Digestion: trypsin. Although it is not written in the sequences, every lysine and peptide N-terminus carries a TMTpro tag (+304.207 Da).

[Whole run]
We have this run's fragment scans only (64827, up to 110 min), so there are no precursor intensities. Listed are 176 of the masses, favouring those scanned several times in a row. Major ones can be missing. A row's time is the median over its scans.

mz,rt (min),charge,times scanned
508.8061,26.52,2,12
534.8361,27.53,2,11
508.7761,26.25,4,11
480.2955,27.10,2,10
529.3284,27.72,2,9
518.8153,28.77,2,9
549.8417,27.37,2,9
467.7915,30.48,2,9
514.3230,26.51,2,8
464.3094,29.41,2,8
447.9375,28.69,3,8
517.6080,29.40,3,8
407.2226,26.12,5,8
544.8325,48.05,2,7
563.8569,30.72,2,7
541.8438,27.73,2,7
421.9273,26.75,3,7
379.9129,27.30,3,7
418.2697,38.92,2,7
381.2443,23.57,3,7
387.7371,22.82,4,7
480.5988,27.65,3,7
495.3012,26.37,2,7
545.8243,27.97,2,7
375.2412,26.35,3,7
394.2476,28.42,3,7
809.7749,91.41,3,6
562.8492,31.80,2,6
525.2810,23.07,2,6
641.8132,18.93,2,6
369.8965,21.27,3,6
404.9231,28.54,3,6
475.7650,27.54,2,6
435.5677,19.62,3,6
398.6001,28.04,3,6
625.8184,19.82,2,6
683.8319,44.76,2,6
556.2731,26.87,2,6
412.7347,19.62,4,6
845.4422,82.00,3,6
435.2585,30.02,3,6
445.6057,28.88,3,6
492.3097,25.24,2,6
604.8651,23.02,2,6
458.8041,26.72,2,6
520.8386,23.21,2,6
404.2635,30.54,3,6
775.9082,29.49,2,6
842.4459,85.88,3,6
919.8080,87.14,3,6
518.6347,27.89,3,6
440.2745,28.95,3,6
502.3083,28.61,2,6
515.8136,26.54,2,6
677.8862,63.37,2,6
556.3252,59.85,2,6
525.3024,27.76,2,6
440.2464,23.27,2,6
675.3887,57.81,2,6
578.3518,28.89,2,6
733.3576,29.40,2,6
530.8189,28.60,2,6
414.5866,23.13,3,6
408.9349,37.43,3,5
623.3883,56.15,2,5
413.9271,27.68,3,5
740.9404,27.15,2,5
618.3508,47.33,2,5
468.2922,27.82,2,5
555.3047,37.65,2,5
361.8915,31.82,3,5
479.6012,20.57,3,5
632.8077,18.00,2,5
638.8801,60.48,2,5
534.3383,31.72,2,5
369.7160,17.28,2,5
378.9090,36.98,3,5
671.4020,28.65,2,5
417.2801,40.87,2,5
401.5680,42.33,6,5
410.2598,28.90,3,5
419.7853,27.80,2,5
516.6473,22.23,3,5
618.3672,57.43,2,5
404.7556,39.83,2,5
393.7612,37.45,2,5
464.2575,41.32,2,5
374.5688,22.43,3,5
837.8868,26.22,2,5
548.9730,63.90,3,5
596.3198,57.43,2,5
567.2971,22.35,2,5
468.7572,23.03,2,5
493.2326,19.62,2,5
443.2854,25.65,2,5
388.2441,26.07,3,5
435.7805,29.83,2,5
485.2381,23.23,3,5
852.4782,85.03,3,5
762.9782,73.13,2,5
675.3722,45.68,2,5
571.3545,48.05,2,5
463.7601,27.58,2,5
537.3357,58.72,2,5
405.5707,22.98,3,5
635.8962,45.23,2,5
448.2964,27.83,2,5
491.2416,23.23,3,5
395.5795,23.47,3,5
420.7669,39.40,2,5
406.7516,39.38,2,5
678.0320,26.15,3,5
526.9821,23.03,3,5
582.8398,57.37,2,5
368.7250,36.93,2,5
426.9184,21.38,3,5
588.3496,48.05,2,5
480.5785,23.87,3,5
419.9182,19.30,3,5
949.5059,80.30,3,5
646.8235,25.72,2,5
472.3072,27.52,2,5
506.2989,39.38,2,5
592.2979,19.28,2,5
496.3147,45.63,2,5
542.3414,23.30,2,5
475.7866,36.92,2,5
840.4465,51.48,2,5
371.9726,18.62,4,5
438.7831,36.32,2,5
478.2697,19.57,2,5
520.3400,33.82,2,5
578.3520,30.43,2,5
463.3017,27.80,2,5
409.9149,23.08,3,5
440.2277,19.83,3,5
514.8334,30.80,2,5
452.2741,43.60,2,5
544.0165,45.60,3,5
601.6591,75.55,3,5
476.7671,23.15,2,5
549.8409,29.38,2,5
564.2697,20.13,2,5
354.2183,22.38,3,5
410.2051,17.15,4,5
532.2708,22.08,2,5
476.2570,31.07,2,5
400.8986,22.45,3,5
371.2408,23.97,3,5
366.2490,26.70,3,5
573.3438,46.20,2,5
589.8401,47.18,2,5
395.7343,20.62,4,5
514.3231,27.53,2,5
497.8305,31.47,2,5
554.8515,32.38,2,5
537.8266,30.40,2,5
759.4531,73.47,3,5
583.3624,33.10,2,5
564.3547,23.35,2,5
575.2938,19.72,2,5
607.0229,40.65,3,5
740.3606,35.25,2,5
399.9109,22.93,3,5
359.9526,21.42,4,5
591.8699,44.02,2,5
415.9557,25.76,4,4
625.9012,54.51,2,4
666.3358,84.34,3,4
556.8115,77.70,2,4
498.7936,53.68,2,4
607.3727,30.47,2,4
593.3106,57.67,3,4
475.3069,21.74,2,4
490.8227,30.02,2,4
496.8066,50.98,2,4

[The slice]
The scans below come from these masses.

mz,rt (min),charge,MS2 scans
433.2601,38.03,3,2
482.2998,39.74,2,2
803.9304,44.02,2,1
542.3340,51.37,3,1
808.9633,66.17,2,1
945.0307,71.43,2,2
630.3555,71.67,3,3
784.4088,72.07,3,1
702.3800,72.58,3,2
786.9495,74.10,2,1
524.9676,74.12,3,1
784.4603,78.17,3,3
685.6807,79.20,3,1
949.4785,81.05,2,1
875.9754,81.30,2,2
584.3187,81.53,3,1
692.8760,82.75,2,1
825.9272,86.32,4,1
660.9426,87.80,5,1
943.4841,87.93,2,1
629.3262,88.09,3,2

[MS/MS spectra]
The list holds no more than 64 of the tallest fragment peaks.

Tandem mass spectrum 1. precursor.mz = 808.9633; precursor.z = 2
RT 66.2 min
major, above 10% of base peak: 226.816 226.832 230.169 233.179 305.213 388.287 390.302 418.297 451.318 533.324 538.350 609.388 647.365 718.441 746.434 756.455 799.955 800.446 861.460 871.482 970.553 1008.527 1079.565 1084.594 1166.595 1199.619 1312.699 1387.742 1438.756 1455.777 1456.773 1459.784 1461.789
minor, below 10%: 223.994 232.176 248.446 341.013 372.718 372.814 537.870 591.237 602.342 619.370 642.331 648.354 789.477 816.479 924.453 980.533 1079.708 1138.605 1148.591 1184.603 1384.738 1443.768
Matched peaks: cleaved tag at 305.213; a1+ at 390.302; b1+ at 418.297; y1+ at 451.318; b2+ at 533.324; y2+ at 538.350; y3+ at 609.388; a3+ at 619.370; b3+ at 647.365; a4+ at 718.441; b4+ at 746.434; y4+ at 756.455; precursor-H2O++ at 799.955; precursor-NH3++ at 800.446; b5+ at 861.460; y5+ at 871.482; y6+ at 970.553; a6+ at 980.533; b6+ at 1008.527; b7+ at 1079.565; y7+ at 1084.594; a8+ at 1138.605; b8-H2O+ at 1148.591; b8+ at 1166.595; y8+ at 1199.619
Interpretation: LDNVDFASK
Probability correct: 0.99

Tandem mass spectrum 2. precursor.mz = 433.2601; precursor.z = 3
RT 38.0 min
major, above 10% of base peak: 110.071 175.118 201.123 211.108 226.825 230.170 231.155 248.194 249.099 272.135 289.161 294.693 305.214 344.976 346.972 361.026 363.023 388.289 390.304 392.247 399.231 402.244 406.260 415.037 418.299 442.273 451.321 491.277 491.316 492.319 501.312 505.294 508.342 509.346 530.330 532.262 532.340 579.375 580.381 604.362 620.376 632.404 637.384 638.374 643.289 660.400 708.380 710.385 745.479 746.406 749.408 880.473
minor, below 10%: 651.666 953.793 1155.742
Matched peaks: imm(H) at 110.071; y1+ at 175.118; y2-NH3+ at 272.135; y2+ at 289.161; cleaved tag at 305.214; a1+ at 390.304; b4++ at 399.231; y3+ at 402.244; b1+ at 418.299; y4+ at 501.312; b2+ at 532.340; a3+ at 632.404; y5+ at 638.374; b3+ at 660.400; y6-NH3+ at 749.408; y7+ at 880.473
Interpretation: INQHVINR
Probability correct: 0.99

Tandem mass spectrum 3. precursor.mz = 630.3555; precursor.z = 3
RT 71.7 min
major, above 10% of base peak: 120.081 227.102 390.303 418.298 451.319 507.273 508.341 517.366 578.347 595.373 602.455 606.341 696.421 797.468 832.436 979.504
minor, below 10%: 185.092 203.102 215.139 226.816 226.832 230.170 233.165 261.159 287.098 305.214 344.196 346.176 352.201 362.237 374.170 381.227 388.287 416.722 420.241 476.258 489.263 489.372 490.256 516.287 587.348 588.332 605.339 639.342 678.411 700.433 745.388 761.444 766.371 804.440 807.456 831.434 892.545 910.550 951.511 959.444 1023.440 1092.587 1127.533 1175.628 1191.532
Matched peaks: imm(F) at 120.081; TT-H2O internal at 185.092; TT internal at 203.102; LT internal at 215.139; PE internal at 227.102; FL-CO internal at 233.165; FL internal at 261.159; cleaved tag at 305.214; PEF internal at 374.170; b1+ at 420.241; y1+ at 451.319; b2-H2O+ at 489.263; b2+ at 507.273; y2+ at 508.341; a3+ at 578.347; b3-H2O+ at 588.332; y3+ at 595.373; b3+ at 606.341; y4-H2O+ at 678.411; y4+ at 696.421; y5+ at 797.468; a5+ at 804.440; b5+ at 832.436; y6-H2O+ at 892.545; y6+ at 910.550; a6+ at 951.511; b6+ at 979.504; b7+ at 1092.587; b8-H2O+ at 1175.628
Interpretation: DSVPEFLTTSGK
Probability correct: 0.99
Probable co-eluting peptide: GPQLPAPNM[Oxidation]LMMDR, charge 3, m/z 630.99; its peaks: b3+ at 587.348; b4+ at 700.433; y8+ at 1023.440; y10+ at 1191.532

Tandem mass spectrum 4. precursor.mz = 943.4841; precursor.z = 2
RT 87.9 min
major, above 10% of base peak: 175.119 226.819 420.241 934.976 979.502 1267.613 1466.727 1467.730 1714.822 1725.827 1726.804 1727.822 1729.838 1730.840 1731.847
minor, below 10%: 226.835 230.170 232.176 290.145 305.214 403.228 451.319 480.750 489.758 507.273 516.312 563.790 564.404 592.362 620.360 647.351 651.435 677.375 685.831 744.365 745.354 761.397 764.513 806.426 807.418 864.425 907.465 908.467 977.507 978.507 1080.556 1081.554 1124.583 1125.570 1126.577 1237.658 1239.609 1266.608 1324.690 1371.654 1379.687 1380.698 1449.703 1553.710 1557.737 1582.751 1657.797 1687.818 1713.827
Matched peaks: y1+ at 175.119; y2+ at 290.145; cleaved tag at 305.214; y3+ at 403.228; b1+ at 420.241; b2+ at 507.273; y4+ at 516.312; a3+ at 592.362; b3+ at 620.360; y5+ at 647.351; b4+ at 677.375; y6-NH3+ at 744.365; y6+ at 761.397; b5+ at 806.426; b6+ at 907.465; y7+ at 908.467; precursor-NH3++ at 934.976; b7+ at 978.507; y8+ at 979.502; y9+ at 1080.556; b8+ at 1125.570; b8+ isotope at 1126.577; b9+ at 1239.609; y11+ at 1266.608; y12+ at 1379.687; y13-NH3+ at 1449.703; y13+ at 1466.727
Interpretation: DSLGETAFNMLLDR
Probability correct: 0.99

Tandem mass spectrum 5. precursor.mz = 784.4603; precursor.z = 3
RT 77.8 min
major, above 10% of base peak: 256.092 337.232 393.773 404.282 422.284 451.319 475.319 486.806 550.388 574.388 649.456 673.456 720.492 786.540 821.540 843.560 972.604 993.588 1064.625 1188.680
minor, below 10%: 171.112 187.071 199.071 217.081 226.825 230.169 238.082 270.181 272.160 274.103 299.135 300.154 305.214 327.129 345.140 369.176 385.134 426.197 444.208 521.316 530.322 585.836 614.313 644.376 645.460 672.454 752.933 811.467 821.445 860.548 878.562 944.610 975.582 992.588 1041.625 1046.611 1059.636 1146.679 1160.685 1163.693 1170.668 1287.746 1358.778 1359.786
Matched peaks: AV internal at 171.112; GE internal at 187.071; ES-H2O internal at 199.071; ES internal at 217.081; GES-H2O internal at 256.092; AVV internal at 270.181; TAV internal at 272.160; GES internal at 274.103; LGE internal at 300.154; cleaved tag at 305.214; AN[Deamidated]GT internal at 345.140; b1+ at 404.282; y1+ at 451.319; b2+ at 475.319; y2+ at 550.388; b3+ at 574.388; a4+ at 645.460; y3+ at 649.456; b4+ at 673.456; y4+ at 720.492; b5+ at 786.540; y5+ at 821.540; b6+ at 843.560; y6-H2O+ at 860.548; y6+ at 878.562; a7+ at 944.610; b7+ at 972.604; y7-H2O+ at 975.582; y7+ at 993.588; b8-H2O+ at 1041.625; y8-H2O+ at 1046.611; b8+ at 1059.636; y8+ at 1064.625; a9+ at 1160.685; y9+ at 1163.693; b9-H2O+ at 1170.668; b9+ at 1188.680; b10+ at 1287.746; b11+ at 1358.778; b11+ isotope at 1359.786
Interpretation: VAVVLGESEVAN[Deamidated]GTAVVK
Probability correct: 0.99

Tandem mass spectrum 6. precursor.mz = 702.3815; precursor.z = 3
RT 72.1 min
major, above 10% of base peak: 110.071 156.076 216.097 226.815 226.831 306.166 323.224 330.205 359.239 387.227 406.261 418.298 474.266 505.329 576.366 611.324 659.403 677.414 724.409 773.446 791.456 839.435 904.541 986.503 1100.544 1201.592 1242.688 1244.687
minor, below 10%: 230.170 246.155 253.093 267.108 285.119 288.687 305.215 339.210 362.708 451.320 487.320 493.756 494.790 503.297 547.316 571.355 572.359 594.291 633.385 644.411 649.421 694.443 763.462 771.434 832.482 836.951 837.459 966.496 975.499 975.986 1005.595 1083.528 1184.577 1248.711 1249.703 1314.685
Matched peaks: imm(H) at 110.071; TN internal at 216.097; y2+ at 246.155; HD internal at 253.093; cleaved tag at 305.215; y5++ at 306.166; y3+ at 359.239; y6++ at 362.708; b1+ at 406.261; y4+ at 474.266; b2-H2O+ at 487.320; y8++ at 493.756; b2+ at 505.329; b3+ at 576.366; y5+ at 611.324; a4+ at 649.421; b4-H2O+ at 659.403; b4+ at 677.414; y6+ at 724.409; a5+ at 763.462; b5-H2O+ at 773.446; b5+ at 791.456; y7+ at 839.435; b6+ at 904.541; y8+ at 986.503; b7+ at 1005.595; y9-NH3+ at 1083.528; y9+ at 1100.544; y10-NH3+ at 1184.577; y10+ at 1201.592; y11+ at 1314.685
Interpretation: TVATNITNFDIHDIAR
Probability correct: 0.99

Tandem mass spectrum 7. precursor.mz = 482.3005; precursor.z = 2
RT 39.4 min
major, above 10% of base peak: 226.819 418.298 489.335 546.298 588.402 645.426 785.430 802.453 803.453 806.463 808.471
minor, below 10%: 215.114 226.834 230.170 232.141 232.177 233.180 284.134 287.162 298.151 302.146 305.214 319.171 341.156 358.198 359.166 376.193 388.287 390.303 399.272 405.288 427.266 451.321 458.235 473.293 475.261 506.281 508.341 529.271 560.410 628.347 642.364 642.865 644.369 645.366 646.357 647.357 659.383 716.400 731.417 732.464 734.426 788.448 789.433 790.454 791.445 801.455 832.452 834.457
Matched peaks: y2-NH3+ at 215.114; y2+ at 232.141; y3-NH3+ at 302.146; cleaved tag at 305.214; y3+ at 319.171; y4-NH3+ at 359.166; y4+ at 376.193; a1+ at 390.303; b1+ at 418.298; y5-NH3+ at 458.235; precursor-H2O++ at 473.293; y5+ at 475.261; b2+ at 489.335; y6-NH3+ at 529.271; y6+ at 546.298; a3+ at 560.410; b3+ at 588.402; b4+ at 645.426; b5+ at 732.464
Interpretation: IAVGSGR
Probability correct: 0.99

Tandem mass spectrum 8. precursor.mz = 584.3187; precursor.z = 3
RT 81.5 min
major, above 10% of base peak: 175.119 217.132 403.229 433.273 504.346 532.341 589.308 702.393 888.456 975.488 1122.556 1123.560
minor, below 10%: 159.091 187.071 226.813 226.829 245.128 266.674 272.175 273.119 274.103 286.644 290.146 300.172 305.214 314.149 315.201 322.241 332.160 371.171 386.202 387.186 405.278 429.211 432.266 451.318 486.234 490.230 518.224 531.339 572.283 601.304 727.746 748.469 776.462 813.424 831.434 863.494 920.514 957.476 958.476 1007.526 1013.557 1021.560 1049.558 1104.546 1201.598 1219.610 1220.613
Matched peaks: imm(W) at 159.091; y1+ at 175.119; GE internal at 187.071; PF-CO internal at 217.132; PF internal at 245.128; IW-CO internal at 272.175; y2-NH3+ at 273.119; SGE internal at 274.103; y4-NH3++ at 286.644; y2+ at 290.146; IW internal at 300.172; cleaved tag at 305.214; PFS-H2O internal at 314.149; PFS internal at 332.160; y3-NH3+ at 386.202; SGEI internal at 387.186; y3+ at 403.229; a1+ at 405.278; EIW internal at 429.211; b1+ at 433.273; GEIW internal at 486.234; a2+ at 504.346; PFSGE internal at 518.224; b2+ at 532.341; y4-NH3+ at 572.283; y4+ at 589.308; y10-H2O++ at 601.304; y5+ at 702.393; a4+ at 748.469; b4+ at 776.462; y6-H2O+ at 813.424; y6+ at 831.434; b5+ at 863.494; y7+ at 888.456; b6+ at 920.514; y8-H2O+ at 957.476; y8-H2O+ isotope at 958.476; y8+ at 975.488; a7+ at 1021.560; b7+ at 1049.558; y9-H2O+ at 1104.546; y9+ at 1122.556; y9+ isotope at 1123.560; y10-H2O+ at 1201.598; y10+ at 1219.610; y10+ isotope at 1220.613
Interpretation: QVPFSGEIWIDR
Probability correct: 0.99

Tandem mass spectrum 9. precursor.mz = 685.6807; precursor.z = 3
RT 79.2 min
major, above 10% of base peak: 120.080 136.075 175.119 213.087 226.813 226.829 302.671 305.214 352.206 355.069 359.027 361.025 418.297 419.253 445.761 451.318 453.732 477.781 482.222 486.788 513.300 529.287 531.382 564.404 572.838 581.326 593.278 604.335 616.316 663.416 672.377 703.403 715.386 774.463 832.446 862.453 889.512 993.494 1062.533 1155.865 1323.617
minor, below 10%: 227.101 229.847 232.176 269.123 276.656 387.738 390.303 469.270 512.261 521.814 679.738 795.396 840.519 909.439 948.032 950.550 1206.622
Matched peaks: imm(F) at 120.080; y1+ at 175.119; cleaved tag at 305.214; b1+ at 419.253; y4-NH3+ at 512.261; y4+ at 529.287; b3+ at 604.335; y5+ at 616.316; b4+ at 703.403; y6+ at 715.386; b5+ at 832.446; y7+ at 862.453; y8+ at 993.494; b7+ at 1062.533; b9-NH3+ at 1323.617
Interpretation: NQGVETEMFVSPWAR
Probability correct: 0.99

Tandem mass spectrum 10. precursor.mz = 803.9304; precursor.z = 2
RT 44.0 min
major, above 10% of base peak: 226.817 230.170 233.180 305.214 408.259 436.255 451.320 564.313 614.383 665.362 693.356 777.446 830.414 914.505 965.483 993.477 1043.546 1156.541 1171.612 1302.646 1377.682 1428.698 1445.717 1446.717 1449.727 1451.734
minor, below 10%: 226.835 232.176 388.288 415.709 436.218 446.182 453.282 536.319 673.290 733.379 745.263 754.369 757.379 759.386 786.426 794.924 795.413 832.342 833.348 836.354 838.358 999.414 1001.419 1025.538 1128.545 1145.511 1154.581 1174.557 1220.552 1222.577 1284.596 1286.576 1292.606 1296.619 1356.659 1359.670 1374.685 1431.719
Matched peaks: cleaved tag at 305.214; a1+ at 408.259; b4++ at 415.709; b1+ at 436.255; y1+ at 451.320; a2+ at 536.319; b2+ at 564.313; y2+ at 614.383; a3+ at 665.362; b3+ at 693.356; y3+ at 777.446; precursor-H2O++ at 794.924; precursor-NH3++ at 795.413; b4+ at 830.414; y4+ at 914.505; a5+ at 965.483; b5+ at 993.477; y5-H2O+ at 1025.538; y5+ at 1043.546; a6+ at 1128.545; y6-NH3+ at 1154.581; b6+ at 1156.541; y6+ at 1171.612
Interpretation: MQEHYYK
Probability correct: 0.99

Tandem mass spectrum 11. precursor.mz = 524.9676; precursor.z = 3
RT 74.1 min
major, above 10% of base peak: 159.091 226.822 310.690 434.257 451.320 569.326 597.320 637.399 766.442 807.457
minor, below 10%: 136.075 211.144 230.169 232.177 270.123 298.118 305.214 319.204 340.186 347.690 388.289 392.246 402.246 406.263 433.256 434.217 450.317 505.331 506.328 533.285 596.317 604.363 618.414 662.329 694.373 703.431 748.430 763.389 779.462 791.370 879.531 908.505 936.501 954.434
Matched peaks: imm(Y) at 136.075; imm(W) at 159.091; PL internal at 211.144; cleaved tag at 305.214; y2-NH3++ at 310.690; y2++ at 319.204; PLE internal at 340.186; a1+ at 406.263; b1+ at 434.257; y1+ at 451.320; a2+ at 569.326; b2+ at 597.320; y2+ at 637.399; b3+ at 694.373; y3-H2O+ at 748.430; y3+ at 766.442; a4+ at 779.462; b4+ at 807.457; y4+ at 879.531; a5+ at 908.505; b5+ at 936.501
Interpretation: EYPLEWK
Probability correct: 0.99
Probable co-eluting peptide: SIIYEEMLNR, charge 3, m/z 524.62; its peaks: y3+ at 402.246; b2+ at 505.331; y4+ at 533.285; b3+ at 618.414; y5+ at 662.329; y6+ at 791.370; y7+ at 954.434

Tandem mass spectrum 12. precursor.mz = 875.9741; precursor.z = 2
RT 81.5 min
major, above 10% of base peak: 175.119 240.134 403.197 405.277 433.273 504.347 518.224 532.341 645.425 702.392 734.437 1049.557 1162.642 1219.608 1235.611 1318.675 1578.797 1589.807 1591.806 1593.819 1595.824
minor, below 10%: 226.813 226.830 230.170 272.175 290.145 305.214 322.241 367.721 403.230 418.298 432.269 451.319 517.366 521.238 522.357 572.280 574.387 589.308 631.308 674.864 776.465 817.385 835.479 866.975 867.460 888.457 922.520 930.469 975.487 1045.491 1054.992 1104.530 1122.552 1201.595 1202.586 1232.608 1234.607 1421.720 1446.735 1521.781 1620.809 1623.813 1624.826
Same neutral mass as scan 8, at another charge and at about the same time. Shared peaks include that scan's y2+, y3+, y4+, y5+, y7+, y8+, y9+ and y10+.
Matched peaks: y1+ at 175.119; y2+ at 290.145; cleaved tag at 305.214; y3+ at 403.230; a1+ at 405.277; b1+ at 433.273; a2+ at 504.347; PFSGE internal at 518.224; b2+ at 532.341; y4-NH3+ at 572.280; y4+ at 589.308; PFSGEI internal at 631.308; y5+ at 702.392; b4+ at 776.465; precursor-H2O++ at 866.975; precursor-NH3++ at 867.460; y7+ at 888.457; y8+ at 975.487; b7+ at 1049.557; y9+ at 1122.552; b8+ at 1162.642; y10-H2O+ at 1201.595; y10-NH3+ at 1202.586; y10+ at 1219.608; y11+ at 1318.675
Interpretation: QVPFSGEIWIDR
Probability correct: 0.99

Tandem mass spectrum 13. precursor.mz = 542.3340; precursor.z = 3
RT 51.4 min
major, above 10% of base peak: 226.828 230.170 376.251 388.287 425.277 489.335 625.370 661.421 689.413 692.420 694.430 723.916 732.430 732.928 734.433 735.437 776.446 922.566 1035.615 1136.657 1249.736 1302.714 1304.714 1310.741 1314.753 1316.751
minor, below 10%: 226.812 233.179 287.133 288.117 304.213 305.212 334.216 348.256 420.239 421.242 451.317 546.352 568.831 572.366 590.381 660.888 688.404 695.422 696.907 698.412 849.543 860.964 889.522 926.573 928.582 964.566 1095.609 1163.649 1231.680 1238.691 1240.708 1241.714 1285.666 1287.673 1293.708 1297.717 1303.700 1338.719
Matched peaks: y2-NH3+ at 287.133; TAD internal at 288.117; cleaved tag at 305.212; a1+ at 348.256; b1+ at 376.251; y4++ at 425.277; b2+ at 489.335; y7++ at 568.831; b3-H2O+ at 572.366; b3+ at 590.381; y8++ at 625.370; b4+ at 661.421; b5+ at 776.446; y4+ at 849.543; b6+ at 889.522; y5+ at 964.566; y6+ at 1035.615; y7+ at 1136.657; y8+ at 1249.736
Interpretation: AITADIKER
Probability correct: 0.99

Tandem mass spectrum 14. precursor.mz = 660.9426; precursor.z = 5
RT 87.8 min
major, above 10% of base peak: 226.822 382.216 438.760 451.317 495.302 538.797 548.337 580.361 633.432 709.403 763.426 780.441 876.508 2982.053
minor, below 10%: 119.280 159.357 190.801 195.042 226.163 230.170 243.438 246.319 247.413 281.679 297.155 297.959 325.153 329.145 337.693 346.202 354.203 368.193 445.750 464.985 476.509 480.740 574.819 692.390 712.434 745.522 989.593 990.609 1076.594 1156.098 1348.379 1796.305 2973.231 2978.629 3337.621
Matched peaks: y1++ at 226.163; y2-H2O++ at 281.679; PAQ internal at 297.155; QAE internal at 329.145; y3-H2O++ at 346.202; APAQ internal at 368.193; y5-H2O++ at 445.750; y1+ at 451.317; y7++ at 538.797; y2+ at 580.361; b4+ at 692.390; y3+ at 709.403; b5+ at 763.426; y4+ at 780.441; b6+ at 876.508; b7+ at 989.593; y7+ at 1076.594
Interpretation: TQTGALIMIFDSADGAADAAPAQAEEK
Probability correct: 0.90

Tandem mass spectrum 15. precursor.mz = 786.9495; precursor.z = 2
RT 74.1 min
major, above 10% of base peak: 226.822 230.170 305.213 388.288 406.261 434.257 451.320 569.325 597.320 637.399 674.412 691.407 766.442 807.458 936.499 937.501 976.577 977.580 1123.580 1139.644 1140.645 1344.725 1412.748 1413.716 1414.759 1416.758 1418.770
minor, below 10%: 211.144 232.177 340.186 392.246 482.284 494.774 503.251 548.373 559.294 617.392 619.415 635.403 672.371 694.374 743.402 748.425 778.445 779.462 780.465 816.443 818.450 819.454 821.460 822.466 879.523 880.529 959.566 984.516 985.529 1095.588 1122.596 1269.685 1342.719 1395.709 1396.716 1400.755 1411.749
Same neutral mass as scan 11, at another charge and at about the same time. The peaks in common include scan 11's b2+, b3+, b4+, b5+, y1+, y2+, y3+ and y4+.
Matched peaks: cleaved tag at 305.213; PLE internal at 340.186; a1+ at 406.261; b1+ at 434.257; y1+ at 451.320; YPLE internal at 503.251; a2+ at 569.325; b2+ at 597.320; y2+ at 637.399; b3+ at 694.374; y3-H2O+ at 748.425; y3+ at 766.442; a4+ at 779.462; b4+ at 807.458; y4+ at 879.523; b5+ at 936.499; b5+ isotope at 937.501; y5+ at 976.577; y6+ at 1139.644
Interpretation: EYPLEWK
Probability correct: 0.99

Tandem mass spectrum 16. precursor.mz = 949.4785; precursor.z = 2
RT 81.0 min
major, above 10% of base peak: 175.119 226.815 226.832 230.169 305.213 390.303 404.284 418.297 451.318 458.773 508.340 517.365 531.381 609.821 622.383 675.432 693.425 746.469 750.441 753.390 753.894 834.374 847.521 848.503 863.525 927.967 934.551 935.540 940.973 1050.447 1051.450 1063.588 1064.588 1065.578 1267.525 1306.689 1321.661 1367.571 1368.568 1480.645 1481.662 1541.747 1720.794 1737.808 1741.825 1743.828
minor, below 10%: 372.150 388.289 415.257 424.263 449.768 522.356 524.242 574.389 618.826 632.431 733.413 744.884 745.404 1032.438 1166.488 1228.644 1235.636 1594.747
Matched peaks: y1+ at 175.119; cleaved tag at 305.213; a1+ at 390.303; b1+ at 418.297; y4+ at 524.242; b2+ at 531.381; b3+ at 632.431; y6+ at 834.374; b5+ at 848.503; b6+ at 935.540; precursor-NH3++ at 940.973; y8-H2O+ at 1032.438; y8+ at 1050.447; b7+ at 1064.588; y11+ at 1367.571; y12+ at 1480.645
Interpretation: ILTTDSEFYSFDR
Probability correct: 0.99

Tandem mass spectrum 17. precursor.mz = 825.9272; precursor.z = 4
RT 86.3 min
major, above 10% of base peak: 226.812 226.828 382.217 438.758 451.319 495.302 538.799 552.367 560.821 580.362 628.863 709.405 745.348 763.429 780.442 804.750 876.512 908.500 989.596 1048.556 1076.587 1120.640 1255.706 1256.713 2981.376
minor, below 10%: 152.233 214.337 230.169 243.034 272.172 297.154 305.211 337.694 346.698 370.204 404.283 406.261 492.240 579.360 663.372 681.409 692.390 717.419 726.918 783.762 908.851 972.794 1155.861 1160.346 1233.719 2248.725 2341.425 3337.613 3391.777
The same neutral mass as scan 14, in a different charge state. Recurring here: that scan's b6+, b7+, y1+, y2+, y3+, y4+, y7+ and y7++.
Matched peaks: PAQ internal at 297.154; cleaved tag at 305.211; b1+ at 406.261; y1+ at 451.319; y7++ at 538.799; y2+ at 580.362; b4+ at 692.390; y3+ at 709.405; b5+ at 763.429; y4+ at 780.442; b6+ at 876.512; y5+ at 908.500; b7+ at 989.596; y7+ at 1076.587; b8+ at 1120.640; b9+ at 1233.719
Interpretation: TQTGALIMIFDSADGAADAAPAQAEEK
Probability correct: 0.99

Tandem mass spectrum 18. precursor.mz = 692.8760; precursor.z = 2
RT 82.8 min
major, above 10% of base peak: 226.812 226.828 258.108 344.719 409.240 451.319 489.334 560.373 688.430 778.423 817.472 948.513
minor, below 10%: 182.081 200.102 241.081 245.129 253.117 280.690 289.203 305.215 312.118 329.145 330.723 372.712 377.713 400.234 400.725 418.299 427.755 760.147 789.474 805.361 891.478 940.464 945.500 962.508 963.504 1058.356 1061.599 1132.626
Matched peaks: y1+ at 182.081; AQ internal at 200.102; ML internal at 245.129; y2+ at 253.117; QE internal at 258.108; cleaved tag at 305.215; AQE internal at 329.145; b1+ at 418.299; b2+ at 489.334; b3+ at 560.373; b4+ at 688.430; a5+ at 789.474; b5+ at 817.472; b6+ at 948.513; b7+ at 1061.599; b8+ at 1132.626
Interpretation: LAAQEMLAAY
Probability correct: 0.99

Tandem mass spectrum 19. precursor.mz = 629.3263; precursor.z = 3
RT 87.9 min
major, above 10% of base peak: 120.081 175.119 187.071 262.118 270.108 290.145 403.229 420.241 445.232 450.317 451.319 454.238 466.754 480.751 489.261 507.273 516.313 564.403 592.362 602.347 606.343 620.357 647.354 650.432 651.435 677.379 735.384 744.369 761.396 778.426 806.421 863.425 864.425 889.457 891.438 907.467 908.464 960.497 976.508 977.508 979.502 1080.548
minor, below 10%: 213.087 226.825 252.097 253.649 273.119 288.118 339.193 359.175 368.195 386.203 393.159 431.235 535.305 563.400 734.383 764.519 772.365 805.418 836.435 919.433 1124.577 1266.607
The same neutral mass as scan 4, in a different charge state and at about the same time. Recurring here: that scan's y3+, y4+, y5+, y6+, y7+, y8+, y9+ and y11+.
Matched peaks: imm(F) at 120.081; y1+ at 175.119; GE internal at 187.071; FN internal at 262.118; GET-H2O internal at 270.108; y2-NH3+ at 273.119; GET internal at 288.118; y2+ at 290.145; NML internal at 359.175; y3-NH3+ at 386.203; FNM internal at 393.159; y3+ at 403.229; b1+ at 420.241; b2-H2O+ at 489.261; b2+ at 507.273; y4+ at 516.313; a3+ at 592.362; b3-H2O+ at 602.347; b3+ at 620.357; y5+ at 647.354; b4+ at 677.379; y6-NH3+ at 744.369; y6+ at 761.396; a5+ at 778.426; b5+ at 806.421; b6-H2O+ at 889.457; y7-NH3+ at 891.438; b6+ at 907.467; y7+ at 908.464; b7-H2O+ at 960.497; y8+ at 979.502; y9+ at 1080.548; y11+ at 1266.607
Interpretation: DSLGETAFNMLLDR
Probability correct: 0.99
Probable co-eluting peptide: TEAEELFLSLK, charge 3, m/z 630.04; its peaks: y1+ at 451.319; b2+ at 535.305; y2+ at 564.403; b3+ at 606.343; y3+ at 651.435; b4+ at 735.384; y4+ at 764.519; b5+ at 864.425; b6+ at 977.508; b7+ at 1124.577

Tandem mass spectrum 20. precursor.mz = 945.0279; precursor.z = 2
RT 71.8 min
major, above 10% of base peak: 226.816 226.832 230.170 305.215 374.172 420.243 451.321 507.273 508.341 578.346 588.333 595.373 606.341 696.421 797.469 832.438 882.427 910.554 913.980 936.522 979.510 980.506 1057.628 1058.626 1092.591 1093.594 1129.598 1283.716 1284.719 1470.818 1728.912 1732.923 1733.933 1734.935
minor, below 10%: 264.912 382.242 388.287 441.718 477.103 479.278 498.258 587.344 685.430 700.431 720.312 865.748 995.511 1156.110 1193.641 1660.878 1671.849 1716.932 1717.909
The same neutral mass as scan 3, at another charge and at about the same time. Recurring here: that scan's b6+, b7+, y1+, y2+, y3+, y4+, y5+ and y6+.
Matched peaks: cleaved tag at 305.215; PEF internal at 374.172; b1+ at 420.243; y1+ at 451.321; a2+ at 479.278; b2+ at 507.273; y2+ at 508.341; a3+ at 578.346; b3-H2O+ at 588.333; y3+ at 595.373; b3+ at 606.341; y4+ at 696.421; y5+ at 797.469; b5+ at 832.438; y6+ at 910.554; precursor-NH3++ at 936.522; b6+ at 979.510; y7+ at 1057.628; b7+ at 1092.591; b7+ isotope at 1093.594; b8+ at 1193.641; y9+ at 1283.716
Interpretation: DSVPEFLTTSGK
Probability correct: 0.99

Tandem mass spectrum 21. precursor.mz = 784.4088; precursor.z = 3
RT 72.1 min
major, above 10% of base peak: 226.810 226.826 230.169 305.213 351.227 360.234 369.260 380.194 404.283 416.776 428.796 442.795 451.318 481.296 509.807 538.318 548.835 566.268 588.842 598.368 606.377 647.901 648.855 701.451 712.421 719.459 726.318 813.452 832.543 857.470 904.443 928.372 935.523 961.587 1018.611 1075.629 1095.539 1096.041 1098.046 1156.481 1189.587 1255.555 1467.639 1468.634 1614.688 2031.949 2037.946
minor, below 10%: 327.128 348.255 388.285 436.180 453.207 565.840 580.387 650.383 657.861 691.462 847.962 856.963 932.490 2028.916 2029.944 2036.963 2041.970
Matched peaks: cleaved tag at 305.213; b1++ at 369.260; y3-NH3+ at 436.180; b2++ at 442.795; y3+ at 453.207; b4++ at 548.835; b5++ at 598.368; b6++ at 647.901; b7++ at 712.421; y5+ at 726.318; b9++ at 813.452; b10-H2O++ at 847.962; b10++ at 856.963; b10++ isotope at 857.470; y7+ at 928.372; y9+ at 1156.481; y10+ at 1255.555; y12+ at 1467.639; y12+ isotope at 1468.634; y13+ at 1614.688
Interpretation: KFPDVVESDSWYDR
Probability correct: 0.99

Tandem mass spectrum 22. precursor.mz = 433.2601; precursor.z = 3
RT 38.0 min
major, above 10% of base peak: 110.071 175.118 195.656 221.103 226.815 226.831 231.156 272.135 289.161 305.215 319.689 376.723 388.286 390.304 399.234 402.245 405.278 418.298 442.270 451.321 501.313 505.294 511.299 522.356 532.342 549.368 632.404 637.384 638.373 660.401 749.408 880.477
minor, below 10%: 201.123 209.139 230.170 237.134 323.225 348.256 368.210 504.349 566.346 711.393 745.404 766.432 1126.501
The same precursor as scan 2 and at about the same time. Recurring here: that scan's b3+, b4++, y1+, y2+, y3+, y4+, y5+ and y7+.
Matched peaks: imm(H) at 110.071; y1+ at 175.118; HV-CO internal at 209.139; HV internal at 237.134; y2-NH3+ at 272.135; y2+ at 289.161; cleaved tag at 305.215; y5++ at 319.689; a1+ at 390.304; b4++ at 399.234; y3+ at 402.245; b1+ at 418.298; y4+ at 501.313; a2+ at 504.349; b2+ at 532.342; a3+ at 632.404; y5+ at 638.373; b3+ at 660.401; y6-NH3+ at 749.408; y6+ at 766.432; y7+ at 880.477
Interpretation: INQHVINR
Probability correct: 0.99

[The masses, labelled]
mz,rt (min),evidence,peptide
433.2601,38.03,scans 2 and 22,INQHVINR
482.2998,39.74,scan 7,IAVGSGR
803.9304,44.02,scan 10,MQEHYYK
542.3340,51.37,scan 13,AITADIKER
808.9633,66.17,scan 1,LDNVDFASK
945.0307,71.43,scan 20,DSVPEFLTTSGK
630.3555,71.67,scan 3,DSVPEFLTTSGK
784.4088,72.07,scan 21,KFPDVVESDSWYDR
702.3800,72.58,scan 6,TVATNITNFDIHDIAR
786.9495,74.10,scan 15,EYPLEWK
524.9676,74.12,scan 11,EYPLEWK
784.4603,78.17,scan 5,VAVVLGESEVAN[Deamidated]GTAVVK
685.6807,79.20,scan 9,NQGVETEMFVSPWAR
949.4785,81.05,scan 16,ILTTDSEFYSFDR
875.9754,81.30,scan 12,QVPFSGEIWIDR
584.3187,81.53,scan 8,QVPFSGEIWIDR
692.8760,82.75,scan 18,LAAQEMLAAY
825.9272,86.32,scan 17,TQTGALIMIFDSADGAADAAPAQAEEK
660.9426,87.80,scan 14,TQTGALIMIFDSADGAADAAPAQAEEK
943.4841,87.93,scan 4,DSLGETAFNMLLDR
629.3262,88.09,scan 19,DSLGETAFNMLLDR